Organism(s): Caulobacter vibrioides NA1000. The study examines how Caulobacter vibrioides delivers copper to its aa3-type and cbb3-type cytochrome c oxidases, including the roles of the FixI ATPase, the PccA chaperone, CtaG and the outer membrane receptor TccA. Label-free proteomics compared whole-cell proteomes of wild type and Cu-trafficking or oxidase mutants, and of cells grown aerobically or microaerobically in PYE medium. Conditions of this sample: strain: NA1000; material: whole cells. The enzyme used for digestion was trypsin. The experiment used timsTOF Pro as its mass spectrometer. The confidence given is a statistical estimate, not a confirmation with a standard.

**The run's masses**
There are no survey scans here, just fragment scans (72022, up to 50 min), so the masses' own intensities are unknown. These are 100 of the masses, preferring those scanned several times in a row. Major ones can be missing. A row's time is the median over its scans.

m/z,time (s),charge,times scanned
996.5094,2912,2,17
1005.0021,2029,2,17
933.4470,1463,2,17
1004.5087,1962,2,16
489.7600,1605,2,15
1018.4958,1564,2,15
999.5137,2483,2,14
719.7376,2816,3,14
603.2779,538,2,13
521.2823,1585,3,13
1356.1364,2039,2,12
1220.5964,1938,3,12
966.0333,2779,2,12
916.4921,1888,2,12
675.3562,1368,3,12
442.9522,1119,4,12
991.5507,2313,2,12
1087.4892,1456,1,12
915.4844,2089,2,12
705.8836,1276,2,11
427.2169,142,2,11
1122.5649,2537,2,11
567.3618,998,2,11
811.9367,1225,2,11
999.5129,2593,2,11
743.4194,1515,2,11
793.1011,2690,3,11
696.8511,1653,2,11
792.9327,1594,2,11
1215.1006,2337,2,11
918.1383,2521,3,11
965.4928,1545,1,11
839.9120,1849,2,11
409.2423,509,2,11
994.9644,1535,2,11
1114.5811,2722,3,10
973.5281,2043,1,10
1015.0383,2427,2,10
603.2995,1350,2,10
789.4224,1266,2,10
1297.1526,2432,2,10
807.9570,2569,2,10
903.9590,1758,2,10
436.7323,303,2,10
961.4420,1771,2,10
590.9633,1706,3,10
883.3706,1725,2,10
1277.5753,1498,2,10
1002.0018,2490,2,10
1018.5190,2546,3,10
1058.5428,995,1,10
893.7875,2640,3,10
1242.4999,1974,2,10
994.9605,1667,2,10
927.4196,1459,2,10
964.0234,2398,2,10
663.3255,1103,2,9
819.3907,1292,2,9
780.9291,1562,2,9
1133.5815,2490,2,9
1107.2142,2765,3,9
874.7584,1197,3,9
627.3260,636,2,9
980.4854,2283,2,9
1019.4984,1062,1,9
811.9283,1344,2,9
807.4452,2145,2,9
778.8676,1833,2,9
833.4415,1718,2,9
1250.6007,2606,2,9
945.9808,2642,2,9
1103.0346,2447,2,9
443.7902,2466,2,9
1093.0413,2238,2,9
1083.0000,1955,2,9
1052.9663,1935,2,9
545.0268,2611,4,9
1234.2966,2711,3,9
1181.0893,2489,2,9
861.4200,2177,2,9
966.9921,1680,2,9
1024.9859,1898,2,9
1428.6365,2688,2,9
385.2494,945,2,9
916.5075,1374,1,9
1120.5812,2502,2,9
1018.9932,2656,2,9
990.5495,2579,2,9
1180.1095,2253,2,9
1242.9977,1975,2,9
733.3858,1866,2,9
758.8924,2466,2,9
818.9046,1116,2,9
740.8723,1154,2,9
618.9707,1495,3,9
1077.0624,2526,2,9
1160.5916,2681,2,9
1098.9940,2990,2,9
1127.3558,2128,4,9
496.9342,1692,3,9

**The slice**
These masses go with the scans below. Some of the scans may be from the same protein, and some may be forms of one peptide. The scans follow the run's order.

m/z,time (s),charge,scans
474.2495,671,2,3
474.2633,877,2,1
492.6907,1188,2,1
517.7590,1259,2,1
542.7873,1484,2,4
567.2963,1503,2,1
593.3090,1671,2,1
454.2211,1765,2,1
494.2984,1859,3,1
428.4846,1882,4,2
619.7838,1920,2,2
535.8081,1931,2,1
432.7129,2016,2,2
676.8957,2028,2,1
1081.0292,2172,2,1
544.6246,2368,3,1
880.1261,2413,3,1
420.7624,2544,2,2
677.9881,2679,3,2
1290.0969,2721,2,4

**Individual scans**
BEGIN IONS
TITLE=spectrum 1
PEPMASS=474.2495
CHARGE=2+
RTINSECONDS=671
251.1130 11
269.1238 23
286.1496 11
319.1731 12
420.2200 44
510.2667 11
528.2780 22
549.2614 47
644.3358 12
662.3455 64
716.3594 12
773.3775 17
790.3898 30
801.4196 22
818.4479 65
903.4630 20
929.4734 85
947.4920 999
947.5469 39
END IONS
Peptide: ERLETSGR
Match confidence: 99%
Other contenders: none close
What each peak is: y(3) +SGR = 319.1731 | y(4) +T = 420.2200 | y(5) +E = 549.2614 | y(6) +L = 662.3455 | y(7) +R = 818.4479 | b(2) +ER = 286.1496 | b(4) +LE = 528.2780 | b(6) +TS = 716.3594 | b(7) +G = 773.3775 | y(6)-18 = 644.3358 | y(7)-17 = 801.4196 | b(2)-17 = 269.1238 | b(4)-18 = 510.2667 | precursor = 947.4920

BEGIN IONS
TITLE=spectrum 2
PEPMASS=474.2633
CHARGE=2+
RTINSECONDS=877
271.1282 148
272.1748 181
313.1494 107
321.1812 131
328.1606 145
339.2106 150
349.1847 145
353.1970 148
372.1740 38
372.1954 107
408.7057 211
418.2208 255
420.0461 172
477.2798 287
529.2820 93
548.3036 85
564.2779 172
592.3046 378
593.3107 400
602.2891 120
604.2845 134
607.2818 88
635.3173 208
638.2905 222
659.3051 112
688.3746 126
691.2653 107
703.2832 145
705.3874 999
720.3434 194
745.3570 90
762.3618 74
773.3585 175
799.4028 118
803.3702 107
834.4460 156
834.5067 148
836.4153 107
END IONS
Peptide: IEIDKSSR
Match confidence: 99%
Other contenders: none close
What each peak is: y(3) +SSR = 349.1847 | y(4) +K = 477.2798 | y(5) +D = 592.3046 | y(6) +I = 705.3874 | y(6)^2+ = 353.1970 | y(7) +E = 834.4460 | y(6)-17 = 688.3746

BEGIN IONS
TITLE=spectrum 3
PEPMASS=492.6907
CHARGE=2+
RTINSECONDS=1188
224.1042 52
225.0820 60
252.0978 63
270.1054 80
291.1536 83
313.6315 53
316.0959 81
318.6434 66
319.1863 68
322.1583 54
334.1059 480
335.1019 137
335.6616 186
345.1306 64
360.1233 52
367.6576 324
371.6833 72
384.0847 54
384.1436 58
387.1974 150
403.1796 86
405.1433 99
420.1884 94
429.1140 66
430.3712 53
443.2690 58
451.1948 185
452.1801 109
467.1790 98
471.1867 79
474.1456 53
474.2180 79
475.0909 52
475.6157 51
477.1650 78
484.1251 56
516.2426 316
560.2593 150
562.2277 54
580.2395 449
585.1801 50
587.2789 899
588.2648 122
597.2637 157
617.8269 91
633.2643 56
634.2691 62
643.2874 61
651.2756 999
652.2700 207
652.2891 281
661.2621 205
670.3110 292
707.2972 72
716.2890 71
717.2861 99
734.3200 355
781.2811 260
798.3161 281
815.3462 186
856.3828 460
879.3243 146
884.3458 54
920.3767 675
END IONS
Peptide: DAM[Oxidation]AEEM[Oxidation]R
Match confidence: 99%
Other contenders: none close
What each peak is: y(3) +EM[Oxidation]R = 451.1948 | y(4) +E = 580.2395 | y(5) +A = 651.2756 | y(6) +M[Oxidation] = 798.3161 | b(3) +DAM[Oxidation] = 334.1059 | b(4) +A = 405.1433 | y(3)-64 = 387.1974 | y(4)-64 = 516.2426 | y(4)-18 = 562.2277 | y(5)-64 = 587.2789 | y(5)-18 = 633.2643 | y(6)-17 = 781.2811 | b(3)-18 = 316.0959 | int M[Oxidation]AEE = 477.1650

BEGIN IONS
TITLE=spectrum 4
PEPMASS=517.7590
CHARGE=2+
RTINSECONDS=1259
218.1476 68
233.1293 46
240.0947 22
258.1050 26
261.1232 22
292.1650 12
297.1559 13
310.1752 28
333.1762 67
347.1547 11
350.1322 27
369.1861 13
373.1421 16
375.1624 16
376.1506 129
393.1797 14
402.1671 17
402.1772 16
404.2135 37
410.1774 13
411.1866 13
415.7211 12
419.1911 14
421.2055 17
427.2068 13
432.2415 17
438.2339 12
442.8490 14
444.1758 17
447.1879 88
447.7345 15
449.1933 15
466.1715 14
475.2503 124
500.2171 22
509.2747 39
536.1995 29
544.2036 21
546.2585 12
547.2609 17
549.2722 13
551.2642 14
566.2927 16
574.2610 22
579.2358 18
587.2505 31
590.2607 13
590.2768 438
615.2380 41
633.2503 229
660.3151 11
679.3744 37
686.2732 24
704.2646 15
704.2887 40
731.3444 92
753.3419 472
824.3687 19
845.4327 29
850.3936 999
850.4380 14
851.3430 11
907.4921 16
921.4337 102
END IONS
Peptide: IAPYDAADAK
Match confidence: 99%
Other contenders: none close
What each peak is: y(2) +AK = 218.1476 | y(3) +D = 333.1762 | y(4) +A = 404.2135 | y(5) +A = 475.2503 | y(6) +D = 590.2768 | y(7) +Y = 753.3419 | y(8) +P = 850.3936 | y(9) +A = 921.4337 | int PY-28 = 233.1293 | int PY = 261.1232 | int YDA = 350.1322 | int PYD = 376.1506 | int APYD = 447.1879 | int PYDAAD = 633.2503

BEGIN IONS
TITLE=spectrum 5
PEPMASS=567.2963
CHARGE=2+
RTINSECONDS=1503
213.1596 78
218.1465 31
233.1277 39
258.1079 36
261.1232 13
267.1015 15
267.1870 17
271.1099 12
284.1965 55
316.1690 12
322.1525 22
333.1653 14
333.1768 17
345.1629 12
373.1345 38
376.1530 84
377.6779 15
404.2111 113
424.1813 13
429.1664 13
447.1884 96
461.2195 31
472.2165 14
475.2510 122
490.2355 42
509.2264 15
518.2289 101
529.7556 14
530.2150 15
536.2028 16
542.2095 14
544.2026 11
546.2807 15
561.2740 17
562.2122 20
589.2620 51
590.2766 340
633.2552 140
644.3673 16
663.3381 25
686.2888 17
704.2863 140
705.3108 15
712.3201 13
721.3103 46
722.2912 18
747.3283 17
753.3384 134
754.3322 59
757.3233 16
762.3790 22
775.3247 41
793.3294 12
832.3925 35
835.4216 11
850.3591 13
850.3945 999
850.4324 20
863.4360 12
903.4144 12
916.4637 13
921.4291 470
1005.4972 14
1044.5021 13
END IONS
Compared with scan 4, the neutral mass is about 99.07 Da heavier. Shared peaks include that scan's y(2), y(3), y(4), y(5), y(6), y(7), y(8) and y(9).
Peptide: VIAPYDAADAK
Match confidence: 99%
Other contenders: none close
What each peak is: y(2) +AK = 218.1465 | y(3) +D = 333.1768 | y(4) +A = 404.2111 | y(5) +A = 475.2510 | y(6) +D = 590.2766 | y(7) +Y = 753.3384 | y(8) +P = 850.3945 | y(9) +A = 921.4291 | y(9)^2+ = 461.2195 | b(2) +VI = 213.1596 | b(3) +A = 284.1965 | y(9)-18 = 903.4144 | int PY-28 = 233.1277 | int DAA = 258.1079 | int PY = 261.1232 | int DAAD = 373.1345 | int PYD = 376.1530 | int APYD = 447.1884 | int PYDAAD = 633.2552

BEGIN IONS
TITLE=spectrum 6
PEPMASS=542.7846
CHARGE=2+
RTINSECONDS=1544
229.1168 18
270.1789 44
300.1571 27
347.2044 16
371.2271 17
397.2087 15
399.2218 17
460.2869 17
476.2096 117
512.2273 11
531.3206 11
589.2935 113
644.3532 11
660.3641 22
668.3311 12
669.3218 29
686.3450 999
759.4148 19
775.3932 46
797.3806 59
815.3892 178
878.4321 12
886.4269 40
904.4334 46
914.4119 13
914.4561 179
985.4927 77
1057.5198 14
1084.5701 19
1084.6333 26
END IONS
Peptide: VAVEPLGEDR
Match confidence: 99%
Other contenders: none close
What each peak is: y(4) = 476.2096 | y(5) +L = 589.2935 | y(6) +P = 686.3450 | y(7) +E = 815.3892 | y(8) +V = 914.4561 | y(9) +A = 985.4927 | b(3) +VAV = 270.1789 | b(4) +E = 399.2218 | y(6)-18 = 668.3311 | y(6)-17 = 669.3218 | y(7)-18 = 797.3806 | a(4) = 371.2271 | int VE = 229.1168 | int AVE = 300.1571 | int AVEP = 397.2087

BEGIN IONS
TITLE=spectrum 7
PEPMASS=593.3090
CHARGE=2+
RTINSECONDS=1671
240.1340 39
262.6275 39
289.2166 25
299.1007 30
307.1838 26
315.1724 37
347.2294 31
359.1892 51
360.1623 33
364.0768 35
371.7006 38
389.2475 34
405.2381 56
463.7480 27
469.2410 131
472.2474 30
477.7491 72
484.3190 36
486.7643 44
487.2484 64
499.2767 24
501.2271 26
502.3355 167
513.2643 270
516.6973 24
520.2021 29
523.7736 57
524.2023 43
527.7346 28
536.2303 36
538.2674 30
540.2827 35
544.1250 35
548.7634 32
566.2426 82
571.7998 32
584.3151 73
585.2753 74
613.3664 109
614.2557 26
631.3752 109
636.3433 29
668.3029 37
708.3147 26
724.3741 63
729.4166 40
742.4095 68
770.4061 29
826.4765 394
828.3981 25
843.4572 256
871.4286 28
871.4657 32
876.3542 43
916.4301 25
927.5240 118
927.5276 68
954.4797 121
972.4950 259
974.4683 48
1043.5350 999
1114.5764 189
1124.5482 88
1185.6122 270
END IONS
Peptide: AAAETE[Dehydrated]ELTLR
Match confidence: 60%
Other contenders: AAAET[Dehydrated]EELTLR, 20%; AAAETEE[Dehydrated]LTLR, 5%
The doubt is over which residue is modified.
What each peak is, assuming the first: y(3) +TLR = 389.2475 | y(4) +L = 502.3355 | y(5) +E = 631.3752 | y(6) +E[Dehydrated] = 742.4095 | y(7) +T = 843.4572 | y(8) +E = 972.4950 | y(9) +A = 1043.5350 | y(10) +A = 1114.5764 | y(4)-18 = 484.3190 | y(5)-18 = 613.3664 | y(5)-18^2+ = 307.1838 | y(8)-18 = 954.4797 | y(8)-18^2+ = 477.7491 | y(9)-18^2+ = 513.2643 | precursor = 1185.6122

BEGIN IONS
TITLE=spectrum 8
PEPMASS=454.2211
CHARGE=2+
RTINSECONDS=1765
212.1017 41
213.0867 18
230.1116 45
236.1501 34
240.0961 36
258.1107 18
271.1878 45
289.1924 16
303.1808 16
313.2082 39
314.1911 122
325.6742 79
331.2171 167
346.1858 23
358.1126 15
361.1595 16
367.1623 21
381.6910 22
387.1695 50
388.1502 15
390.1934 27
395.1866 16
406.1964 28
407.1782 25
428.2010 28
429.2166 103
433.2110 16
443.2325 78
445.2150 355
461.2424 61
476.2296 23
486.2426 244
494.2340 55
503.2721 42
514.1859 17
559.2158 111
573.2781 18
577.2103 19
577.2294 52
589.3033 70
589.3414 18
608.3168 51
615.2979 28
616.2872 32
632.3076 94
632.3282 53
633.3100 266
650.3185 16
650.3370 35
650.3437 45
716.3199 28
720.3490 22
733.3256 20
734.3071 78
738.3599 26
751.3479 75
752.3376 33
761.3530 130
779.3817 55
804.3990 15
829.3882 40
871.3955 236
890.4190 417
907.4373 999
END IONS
Peptide: QEFGDRR
Match confidence: 98%
Other contenders: none close
What each peak is: y(2) +RR = 331.2171 | y(4) +GD = 503.2721 | y(5) +F = 650.3370 | y(5)^2+ = 325.6742 | y(6) +E = 779.3817 | y(6)^2+ = 390.1934 | b(2) +QE = 258.1107 | b(5) +FGD = 577.2294 | b(6) +R = 733.3256 | b(6)^2+ = 367.1623 | y(2)-18 = 313.2082 | y(2)-17 = 314.1911 | y(3)-17 = 429.2166 | y(4)-17 = 486.2426 | y(5)-18 = 632.3282 | y(5)-17 = 633.3100 | b(2)-18 = 240.0961 | b(3)-18 = 387.1695 | b(3)-17 = 388.1502 | b(5)-18 = 559.2158 | a(2) = 230.1116 | precursor-18^2+ = 445.2150 | precursor = 907.4373 | int FGDR = 476.2296

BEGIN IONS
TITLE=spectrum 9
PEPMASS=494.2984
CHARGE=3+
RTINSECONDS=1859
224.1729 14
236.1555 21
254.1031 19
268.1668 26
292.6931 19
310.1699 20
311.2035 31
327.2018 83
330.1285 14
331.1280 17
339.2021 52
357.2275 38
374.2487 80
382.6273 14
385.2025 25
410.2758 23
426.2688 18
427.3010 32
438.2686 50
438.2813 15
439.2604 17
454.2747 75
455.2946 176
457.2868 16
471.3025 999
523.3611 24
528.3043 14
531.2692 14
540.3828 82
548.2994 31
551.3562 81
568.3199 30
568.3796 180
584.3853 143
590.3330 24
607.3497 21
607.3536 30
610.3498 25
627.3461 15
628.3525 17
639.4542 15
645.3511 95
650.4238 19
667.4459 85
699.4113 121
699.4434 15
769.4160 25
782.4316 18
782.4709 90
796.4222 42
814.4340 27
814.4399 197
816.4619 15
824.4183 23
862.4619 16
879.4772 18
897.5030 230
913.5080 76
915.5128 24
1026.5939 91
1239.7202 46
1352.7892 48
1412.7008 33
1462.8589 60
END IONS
Peptide: KLNVLVDDLPAKR
Match confidence: 99%
Other contenders: none close
What each peak is: y(3) +AKR = 374.2487 | y(4) +P = 471.3025 | y(4)^2+ = 236.1555 | y(5) +L = 584.3853 | y(5)^2+ = 292.6931 | y(6) +D = 699.4113 | y(7) +D = 814.4399 | y(8) +V = 913.5080 | y(9) +L = 1026.5939 | y(11) +NV = 1239.7202 | y(12) +L = 1352.7892 | b(4) = 455.2946 | b(5) +L = 568.3796 | b(6) +V = 667.4459 | b(7) +D = 782.4709 | b(8) +D = 897.5030 | y(3)-17 = 357.2275 | y(4)-17 = 454.2747 | y(7)-18 = 796.4222 | b(2)-18 = 224.1729 | b(3)-17 = 339.2021 | b(4)-17 = 438.2686 | b(5)-17 = 551.3562 | b(6)-17 = 650.4238 | b(8)-18 = 879.4772 | a(4) = 427.3010 | a(5) = 540.3828 | a(6) = 639.4542 | int LNV = 327.2018 | int VDD = 330.1285 | int LPAK = 410.2758 | int NVLV = 426.2688

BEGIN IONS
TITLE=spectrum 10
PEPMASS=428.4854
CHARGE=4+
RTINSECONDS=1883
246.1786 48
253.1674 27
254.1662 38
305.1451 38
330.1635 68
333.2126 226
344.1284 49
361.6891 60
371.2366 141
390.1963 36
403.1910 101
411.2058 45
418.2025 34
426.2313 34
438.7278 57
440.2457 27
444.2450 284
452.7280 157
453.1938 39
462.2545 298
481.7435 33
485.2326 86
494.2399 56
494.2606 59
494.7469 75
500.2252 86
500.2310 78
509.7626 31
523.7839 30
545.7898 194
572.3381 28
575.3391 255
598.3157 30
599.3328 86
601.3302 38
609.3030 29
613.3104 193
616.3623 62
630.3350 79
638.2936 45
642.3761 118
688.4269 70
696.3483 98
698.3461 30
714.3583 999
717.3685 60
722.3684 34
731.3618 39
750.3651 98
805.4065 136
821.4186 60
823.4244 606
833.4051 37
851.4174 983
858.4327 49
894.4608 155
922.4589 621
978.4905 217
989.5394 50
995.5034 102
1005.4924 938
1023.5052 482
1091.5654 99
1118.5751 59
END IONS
Peptide: TIRPMDHATILESVK
Match confidence: 99%
Other contenders: none close
What each peak is: y(2) +VK = 246.1786 | y(3) +S = 333.2126 | y(4) +E = 462.2545 | y(5) +L = 575.3391 | y(6) +I = 688.4269 | b(3) +TIR = 371.2366 | b(5) +PM = 599.3328 | b(6) +D = 714.3583 | b(7) +H = 851.4174 | b(8) +A = 922.4589 | b(9) +T = 1023.5052 | y(4)-18 = 444.2450 | y(11)-18^2+ = 613.3104 | b(6)-18 = 696.3483 | b(7)-18 = 833.4051 | b(8)-18^2+ = 452.7280 | b(9)-18 = 1005.4924 | b(10)-18 = 1118.5751 | a(7) = 823.4244 | a(8) = 894.4608 | a(9) = 995.5034 | int LES = 330.1635 | int PMD = 344.1284 | int RPMD = 500.2252

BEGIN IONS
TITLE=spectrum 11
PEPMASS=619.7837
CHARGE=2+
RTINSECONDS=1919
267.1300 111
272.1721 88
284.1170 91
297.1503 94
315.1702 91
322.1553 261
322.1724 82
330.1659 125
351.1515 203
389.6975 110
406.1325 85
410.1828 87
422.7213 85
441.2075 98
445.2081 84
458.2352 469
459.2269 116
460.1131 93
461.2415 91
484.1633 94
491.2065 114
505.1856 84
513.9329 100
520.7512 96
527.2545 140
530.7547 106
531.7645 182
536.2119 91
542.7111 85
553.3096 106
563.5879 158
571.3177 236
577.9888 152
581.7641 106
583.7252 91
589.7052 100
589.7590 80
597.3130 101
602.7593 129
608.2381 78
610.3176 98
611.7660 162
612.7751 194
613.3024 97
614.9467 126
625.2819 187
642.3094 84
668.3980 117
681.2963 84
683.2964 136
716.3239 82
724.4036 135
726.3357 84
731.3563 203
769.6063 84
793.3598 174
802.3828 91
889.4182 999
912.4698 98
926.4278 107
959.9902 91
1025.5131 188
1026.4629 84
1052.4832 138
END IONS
Peptide: WYSAC[Carbamidomethyl]LPGER
Match confidence: 99%
Other contenders: none close
What each peak is: y(4) = 458.2352 | y(5) +L = 571.3177 | y(6) +C[Carbamidomethyl] = 731.3563 | y(7) +A = 802.3828 | y(8) +S = 889.4182 | y(8)^2+ = 445.2081 | y(9) +Y = 1052.4832 | y(4)-17 = 441.2075 | y(5)-18 = 553.3096 | a(2) = 322.1553

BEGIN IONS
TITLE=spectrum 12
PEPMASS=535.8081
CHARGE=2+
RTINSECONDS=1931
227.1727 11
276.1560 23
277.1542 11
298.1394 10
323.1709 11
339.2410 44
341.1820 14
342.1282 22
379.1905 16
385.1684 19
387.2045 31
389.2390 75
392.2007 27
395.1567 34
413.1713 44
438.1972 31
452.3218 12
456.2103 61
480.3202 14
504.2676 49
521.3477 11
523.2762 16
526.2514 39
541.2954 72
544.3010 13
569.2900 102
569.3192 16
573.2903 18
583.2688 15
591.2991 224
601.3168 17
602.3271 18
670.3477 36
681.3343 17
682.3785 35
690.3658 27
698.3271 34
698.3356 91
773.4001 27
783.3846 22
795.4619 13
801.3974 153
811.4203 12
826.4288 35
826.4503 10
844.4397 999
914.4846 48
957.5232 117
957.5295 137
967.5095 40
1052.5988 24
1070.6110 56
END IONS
Peptide: LIAT[Dehydrated]VSDLEK
Match confidence: 90%
Other contenders: none close
What each peak is: y(2) +EK = 276.1560 | y(3) +L = 389.2390 | y(4) +D = 504.2676 | y(5) +S = 591.2991 | y(6) +V = 690.3658 | y(7) +T[Dehydrated] = 773.4001 | y(7)^2+ = 387.2045 | y(8) +A = 844.4397 | y(9) +I = 957.5232 | b(2) +LI = 227.1727 | b(5) +AT[Dehydrated]V = 480.3202 | b(7) +SD = 682.3785 | b(8) +L = 795.4619 | y(5)-18 = 573.2903 | y(8)-18 = 826.4288 | a(5) = 452.3218 | precursor = 1070.6110 | int AT[Dehydrated]VS = 341.1820 | int T[Dehydrated]VSD = 385.1684

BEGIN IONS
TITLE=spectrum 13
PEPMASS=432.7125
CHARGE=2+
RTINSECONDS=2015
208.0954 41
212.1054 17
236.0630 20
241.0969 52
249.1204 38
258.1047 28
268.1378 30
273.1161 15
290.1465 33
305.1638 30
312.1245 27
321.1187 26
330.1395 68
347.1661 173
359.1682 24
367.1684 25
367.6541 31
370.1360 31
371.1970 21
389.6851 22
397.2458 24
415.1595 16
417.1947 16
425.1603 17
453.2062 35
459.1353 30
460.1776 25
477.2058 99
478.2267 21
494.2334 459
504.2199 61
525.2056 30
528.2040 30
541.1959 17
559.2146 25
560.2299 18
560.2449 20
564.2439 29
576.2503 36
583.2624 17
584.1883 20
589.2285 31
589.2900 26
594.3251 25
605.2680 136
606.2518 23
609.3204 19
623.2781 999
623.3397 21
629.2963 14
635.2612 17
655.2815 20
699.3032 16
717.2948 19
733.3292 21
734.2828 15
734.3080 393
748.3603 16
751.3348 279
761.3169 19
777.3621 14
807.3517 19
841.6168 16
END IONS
Peptide: LQEFGDR
Match confidence: 99%
Other contenders: none close
What each peak is: y(2) +DR = 290.1465 | y(3) +G = 347.1661 | y(4) +F = 494.2334 | y(5) +E = 623.2781 | y(6) +Q = 751.3348 | b(3) +LQE = 371.1970 | y(2)-17 = 273.1161 | y(3)-17 = 330.1395 | y(4)-17 = 477.2058 | y(5)-18 = 605.2680 | y(5)-17 = 606.2518 | y(6)-18 = 733.3292 | y(6)-17 = 734.3080 | y(6)-18^2+ = 367.1684 | y(6)-17^2+ = 367.6541

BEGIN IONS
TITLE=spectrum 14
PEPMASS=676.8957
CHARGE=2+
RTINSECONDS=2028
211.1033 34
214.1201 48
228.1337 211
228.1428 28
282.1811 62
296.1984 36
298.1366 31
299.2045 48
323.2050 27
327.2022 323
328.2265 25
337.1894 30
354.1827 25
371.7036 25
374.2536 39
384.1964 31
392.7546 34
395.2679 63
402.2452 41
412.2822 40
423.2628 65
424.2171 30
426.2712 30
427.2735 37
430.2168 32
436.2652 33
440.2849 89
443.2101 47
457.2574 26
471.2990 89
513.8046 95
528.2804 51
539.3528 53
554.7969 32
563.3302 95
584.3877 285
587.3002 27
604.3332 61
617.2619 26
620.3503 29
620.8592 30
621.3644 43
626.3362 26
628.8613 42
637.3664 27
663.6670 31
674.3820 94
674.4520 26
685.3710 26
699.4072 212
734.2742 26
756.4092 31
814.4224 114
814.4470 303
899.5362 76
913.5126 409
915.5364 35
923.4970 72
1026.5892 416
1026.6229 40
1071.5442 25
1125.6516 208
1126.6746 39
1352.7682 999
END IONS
Compared with scan 9, this peptide measures about 128.10 Da lighter. Recurring here: that scan's y(3), y(4), y(5), y(6), y(7), y(8) and y(9). Shifted by that mass: scan 9's b(4) to 327.2022 (b(3) here), b(5) to 440.2849 (b(4) here), b(6) to 539.3528 (b(5) here).
Peptide: LNVLVDDLPAKR
Match confidence: 99%
Other contenders: none close
What each peak is: y(3) +AKR = 374.2536 | y(4) +P = 471.2990 | y(5) +L = 584.3877 | y(6) +D = 699.4072 | y(7) +D = 814.4470 | y(8) +V = 913.5126 | y(8)^2+ = 457.2574 | y(9) +L = 1026.5892 | y(9)^2+ = 513.8046 | y(10) +V = 1125.6516 | y(10)^2+ = 563.3302 | y(11)^2+ +N = 620.3503 | b(2) +LN = 228.1337 | b(3) +V = 327.2022 | b(4) +L = 440.2849 | b(5) +V = 539.3528 | b(4)-17 = 423.2628 | b(6)-17 = 637.3664 | a(3) = 299.2045 | int NV = 214.1201 | int LPA = 282.1811 | int NVLV = 426.2712 | int LVDD = 443.2101

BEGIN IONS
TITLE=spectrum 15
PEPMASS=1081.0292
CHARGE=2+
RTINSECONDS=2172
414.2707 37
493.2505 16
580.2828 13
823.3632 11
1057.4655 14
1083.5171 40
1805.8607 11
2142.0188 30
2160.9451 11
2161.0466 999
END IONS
Peptide: VGAQHSQDYAAWYGNVPGLK
Match confidence: 90%
Other contenders: none close
What each peak is: y(4) = 414.2707 | y(16) = 1805.8607 | b(5) = 493.2505 | b(6) +S = 580.2828 | b(8) +QD = 823.3632 | b(10) +YA = 1057.4655 | precursor = 2161.0466

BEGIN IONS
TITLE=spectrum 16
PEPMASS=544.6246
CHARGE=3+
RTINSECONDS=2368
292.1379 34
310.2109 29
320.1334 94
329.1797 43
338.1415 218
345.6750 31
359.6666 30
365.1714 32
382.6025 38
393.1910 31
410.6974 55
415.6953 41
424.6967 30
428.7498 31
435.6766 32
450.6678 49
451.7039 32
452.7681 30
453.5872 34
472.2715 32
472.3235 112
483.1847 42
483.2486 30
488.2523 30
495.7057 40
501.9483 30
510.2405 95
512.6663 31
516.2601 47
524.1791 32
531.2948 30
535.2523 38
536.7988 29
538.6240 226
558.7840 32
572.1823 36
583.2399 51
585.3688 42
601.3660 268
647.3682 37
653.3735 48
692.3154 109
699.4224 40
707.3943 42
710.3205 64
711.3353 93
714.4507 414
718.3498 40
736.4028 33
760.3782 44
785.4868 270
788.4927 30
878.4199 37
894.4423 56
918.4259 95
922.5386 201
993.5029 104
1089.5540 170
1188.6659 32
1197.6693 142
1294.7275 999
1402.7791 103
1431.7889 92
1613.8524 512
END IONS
Peptide: EAHPGAFHALEALIR
Match confidence: 99%
Other contenders: none close
What each peak is: y(4) = 472.3235 | y(5) +E = 601.3660 | y(6) +L = 714.4507 | y(7) +A = 785.4868 | y(8) +H = 922.5386 | y(11) +GAF = 1197.6693 | y(12) +P = 1294.7275 | y(13) +H = 1431.7889 | b(3) +EAH = 338.1415 | b(7) = 710.3205 | b(9) +HA = 918.4259 | b(10)^2+ +L = 516.2601 | y(8)-18^2+ = 452.7681 | y(13)-18^2+ = 707.3943 | b(3)-18 = 320.1334 | b(7)-18 = 692.3154 | precursor-18^3+ = 538.6240 | int HPG = 292.1379

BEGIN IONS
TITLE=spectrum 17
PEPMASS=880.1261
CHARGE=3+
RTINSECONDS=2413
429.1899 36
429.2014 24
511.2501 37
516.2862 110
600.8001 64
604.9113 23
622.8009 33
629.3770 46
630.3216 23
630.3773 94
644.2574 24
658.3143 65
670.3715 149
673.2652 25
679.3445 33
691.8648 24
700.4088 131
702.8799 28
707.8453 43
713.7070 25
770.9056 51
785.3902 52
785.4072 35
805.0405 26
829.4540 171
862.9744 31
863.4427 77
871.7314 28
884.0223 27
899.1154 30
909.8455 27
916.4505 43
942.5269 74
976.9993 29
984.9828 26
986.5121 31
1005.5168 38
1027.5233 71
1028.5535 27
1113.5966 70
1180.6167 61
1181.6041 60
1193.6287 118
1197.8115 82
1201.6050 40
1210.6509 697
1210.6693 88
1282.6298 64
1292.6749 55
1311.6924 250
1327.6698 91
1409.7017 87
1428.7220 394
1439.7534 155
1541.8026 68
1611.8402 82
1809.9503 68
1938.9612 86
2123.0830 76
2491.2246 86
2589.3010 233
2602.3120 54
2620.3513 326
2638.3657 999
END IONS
Peptide: LKDEAIDELATQTPGNLEALNNLR
Match confidence: 99%
Other contenders: none close
What each peak is: y(4) = 516.2862 | y(5) +L = 629.3770 | y(6) +A = 700.4088 | y(7) +E = 829.4540 | y(8) +L = 942.5269 | y(10) +GN = 1113.5966 | y(11) +P = 1210.6509 | y(12) +T = 1311.6924 | y(13) +Q = 1439.7534 | y(14)^2+ +T = 770.9056 | y(15) +A = 1611.8402 | y(16)^2+ +L = 862.9744 | b(6) = 670.3715 | b(7) +D = 785.4072 | b(9) +EL = 1027.5233 | b(12) +ATQ = 1327.6698 | b(13) +T = 1428.7220 | b(18) = 1938.9612 | b(19)^2+ +A = 1005.5168 | b(20) +L = 2123.0830 | y(11)-17 = 1193.6287 | b(11)-18 = 1181.6041 | precursor = 2638.3657 | int PGNLE = 511.2501

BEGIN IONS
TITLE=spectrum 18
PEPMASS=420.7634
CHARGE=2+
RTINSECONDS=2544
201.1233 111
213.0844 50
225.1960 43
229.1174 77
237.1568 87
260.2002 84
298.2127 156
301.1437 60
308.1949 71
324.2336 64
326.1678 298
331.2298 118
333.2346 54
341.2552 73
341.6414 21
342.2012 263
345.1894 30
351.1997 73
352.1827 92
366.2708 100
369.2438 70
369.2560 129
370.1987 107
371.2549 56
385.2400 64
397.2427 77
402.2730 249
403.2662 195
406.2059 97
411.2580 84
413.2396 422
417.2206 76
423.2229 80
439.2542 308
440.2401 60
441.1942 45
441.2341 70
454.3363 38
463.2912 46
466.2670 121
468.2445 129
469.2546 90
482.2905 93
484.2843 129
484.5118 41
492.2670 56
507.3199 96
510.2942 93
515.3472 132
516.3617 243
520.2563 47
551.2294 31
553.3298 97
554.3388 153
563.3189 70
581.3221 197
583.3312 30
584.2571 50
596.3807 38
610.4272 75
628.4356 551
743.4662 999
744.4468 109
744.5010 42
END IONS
Peptide: PDLLAAIK
Match confidence: 99%
Other contenders: none close
What each peak is: y(2) +IK = 260.2002 | y(3) +A = 331.2298 | y(4) +A = 402.2730 | y(5) +L = 515.3472 | y(6) +L = 628.4356 | y(7) +D = 743.4662 | b(2) +PD = 213.0844 | b(3) +L = 326.1678 | b(4) +L = 439.2542 | b(5) +A = 510.2942 | b(6) +A = 581.3221 | y(4)-17 = 385.2400 | b(6)-18 = 563.3189 | a(4) = 411.2580 | a(6) = 553.3298 | int DL-28 = 201.1233 | int DL = 229.1174 | int LLA = 298.2127 | int DLL = 342.2012 | int DLLA = 413.2396

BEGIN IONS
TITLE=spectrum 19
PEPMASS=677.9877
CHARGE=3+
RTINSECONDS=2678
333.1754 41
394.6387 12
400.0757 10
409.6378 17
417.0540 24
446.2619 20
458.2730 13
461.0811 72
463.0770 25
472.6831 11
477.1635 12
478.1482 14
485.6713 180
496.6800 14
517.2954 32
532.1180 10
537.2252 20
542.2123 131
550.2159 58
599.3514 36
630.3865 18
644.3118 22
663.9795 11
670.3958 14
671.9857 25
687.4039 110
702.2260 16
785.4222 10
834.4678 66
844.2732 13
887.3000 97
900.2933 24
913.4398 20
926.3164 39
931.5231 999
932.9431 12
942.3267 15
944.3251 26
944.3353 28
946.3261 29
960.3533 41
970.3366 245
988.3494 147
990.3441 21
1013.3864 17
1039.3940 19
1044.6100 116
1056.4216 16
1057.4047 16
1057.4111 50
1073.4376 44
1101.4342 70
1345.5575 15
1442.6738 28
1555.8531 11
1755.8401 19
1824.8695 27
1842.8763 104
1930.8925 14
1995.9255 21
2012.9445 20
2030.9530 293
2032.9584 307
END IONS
Peptide: unknown

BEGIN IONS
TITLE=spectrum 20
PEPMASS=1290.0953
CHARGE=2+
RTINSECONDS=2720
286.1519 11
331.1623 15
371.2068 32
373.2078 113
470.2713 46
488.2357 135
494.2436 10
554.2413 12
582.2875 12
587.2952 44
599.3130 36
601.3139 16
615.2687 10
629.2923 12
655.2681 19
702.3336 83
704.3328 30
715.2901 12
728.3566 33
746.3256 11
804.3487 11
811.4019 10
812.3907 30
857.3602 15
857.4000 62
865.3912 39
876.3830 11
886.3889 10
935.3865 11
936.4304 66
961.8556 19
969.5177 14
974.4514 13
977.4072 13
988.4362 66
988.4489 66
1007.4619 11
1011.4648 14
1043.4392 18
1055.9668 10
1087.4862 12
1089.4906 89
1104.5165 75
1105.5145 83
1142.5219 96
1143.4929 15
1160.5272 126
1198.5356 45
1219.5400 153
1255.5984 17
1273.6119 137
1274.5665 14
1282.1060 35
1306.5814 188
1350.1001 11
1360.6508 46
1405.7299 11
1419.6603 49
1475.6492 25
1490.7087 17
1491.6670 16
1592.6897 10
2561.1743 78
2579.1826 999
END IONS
Peptide: LAWVEEEMTAISDPAAYDVDPEK
Match confidence: 99%
Other contenders: none close
What each peak is: y(3) +PEK = 373.2078 | y(4) +D = 488.2357 | y(5) +V = 587.2952 | y(6) +D = 702.3336 | y(7) +Y = 865.3912 | y(8) +A = 936.4304 | y(9) +A = 1007.4619 | y(10) +P = 1104.5165 | y(11) +D = 1219.5400 | y(12) +S = 1306.5814 | y(13) +I = 1419.6603 | y(14) +A = 1490.7087 | b(3) +LAW = 371.2068 | b(4) +V = 470.2713 | b(5) +E = 599.3130 | b(6) +E = 728.3566 | b(7) +E = 857.4000 | b(8) +M = 988.4489 | b(9) +T = 1089.4906 | b(10) +A = 1160.5272 | b(11) +I = 1273.6119 | b(12) +S = 1360.6508 | b(13) +D = 1475.6492 | y(10)-17 = 1087.4862 | b(10)-18 = 1142.5219 | b(11)-18 = 1255.5984 | precursor = 2579.1826 | int WV = 286.1519 | y(10) isotope = 1105.5145

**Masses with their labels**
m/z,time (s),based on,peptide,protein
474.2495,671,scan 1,ERLETSGR,rnd
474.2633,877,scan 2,IEIDKSSR,rnd
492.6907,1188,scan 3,DAM[Oxidation]AEEM[Oxidation]R,Pyruvate dehydrogenase E1 component subunit beta (A0A0H3C950)
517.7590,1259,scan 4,IAPYDAADAK,Pyruvate dehydrogenase E1 component subunit beta (A0A0H3C950)
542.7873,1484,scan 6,VAVEPLGEDR,DNA repair protein RecN (A0A0H3C835)
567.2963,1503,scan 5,VIAPYDAADAK,Pyruvate dehydrogenase E1 component subunit beta (A0A0H3C950)
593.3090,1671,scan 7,AAAETE[Dehydrated]ELTLR (site uncertain),DNA repair protein RecN (A0A0H3C835)
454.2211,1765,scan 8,QEFGDRR,Pyruvate dehydrogenase E1 component subunit beta (A0A0H3C950)
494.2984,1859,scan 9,KLNVLVDDLPAKR,DNA repair protein RecN (A0A0H3C835)
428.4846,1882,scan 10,TIRPMDHATILESVK,Pyruvate dehydrogenase E1 component subunit beta (A0A0H3C950)
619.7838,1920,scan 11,WYSAC[Carbamidomethyl]LPGER,Uncharacterized protein (A0A0H3IFM4)
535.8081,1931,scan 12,LIAT[Dehydrated]VSDLEK,rnd
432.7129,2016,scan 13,LQEFGDR,Pyruvate dehydrogenase E1 component subunit beta (A0A0H3C950)
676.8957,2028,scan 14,LNVLVDDLPAKR,DNA repair protein RecN (A0A0H3C835)
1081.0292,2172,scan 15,VGAQHSQDYAAWYGNVPGLK,Pyruvate dehydrogenase E1 component subunit beta (A0A0H3C950)
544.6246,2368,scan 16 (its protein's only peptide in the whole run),EAHPGAFHALEALIR,recO (rests on one peptide)
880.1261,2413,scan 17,LKDEAIDELATQTPGNLEALNNLR,rnd
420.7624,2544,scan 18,PDLLAAIK,rnd
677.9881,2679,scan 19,no label,-
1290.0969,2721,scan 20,LAWVEEEMTAISDPAAYDVDPEK,rnd

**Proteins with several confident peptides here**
- Scans 1, 2, 12, 17, 18 and 20: 6 peptides of Ribonuclease D (rnd, A0A0H3CAA2). These scans cover residues 126-133, 166-196, 236-259, 272-279 and 327-336 of its 389 residues.
- Scans 3, 4, 5, 8, 10, 13 and 15: 7 peptides of Pyruvate dehydrogenase E1 component subunit beta (CCNA_01800, A0A0H3C950). These scans cover residues 136-143, 169-176, 249-279 and 362-376 of its 450 residues.
- Scans 6, 7, 9 and 14: 4 peptides of DNA repair protein RecN (CCNA_02062, A0A0H3C835). These scans cover residues 184-194, 324-336 and 405-414 of its 568 residues.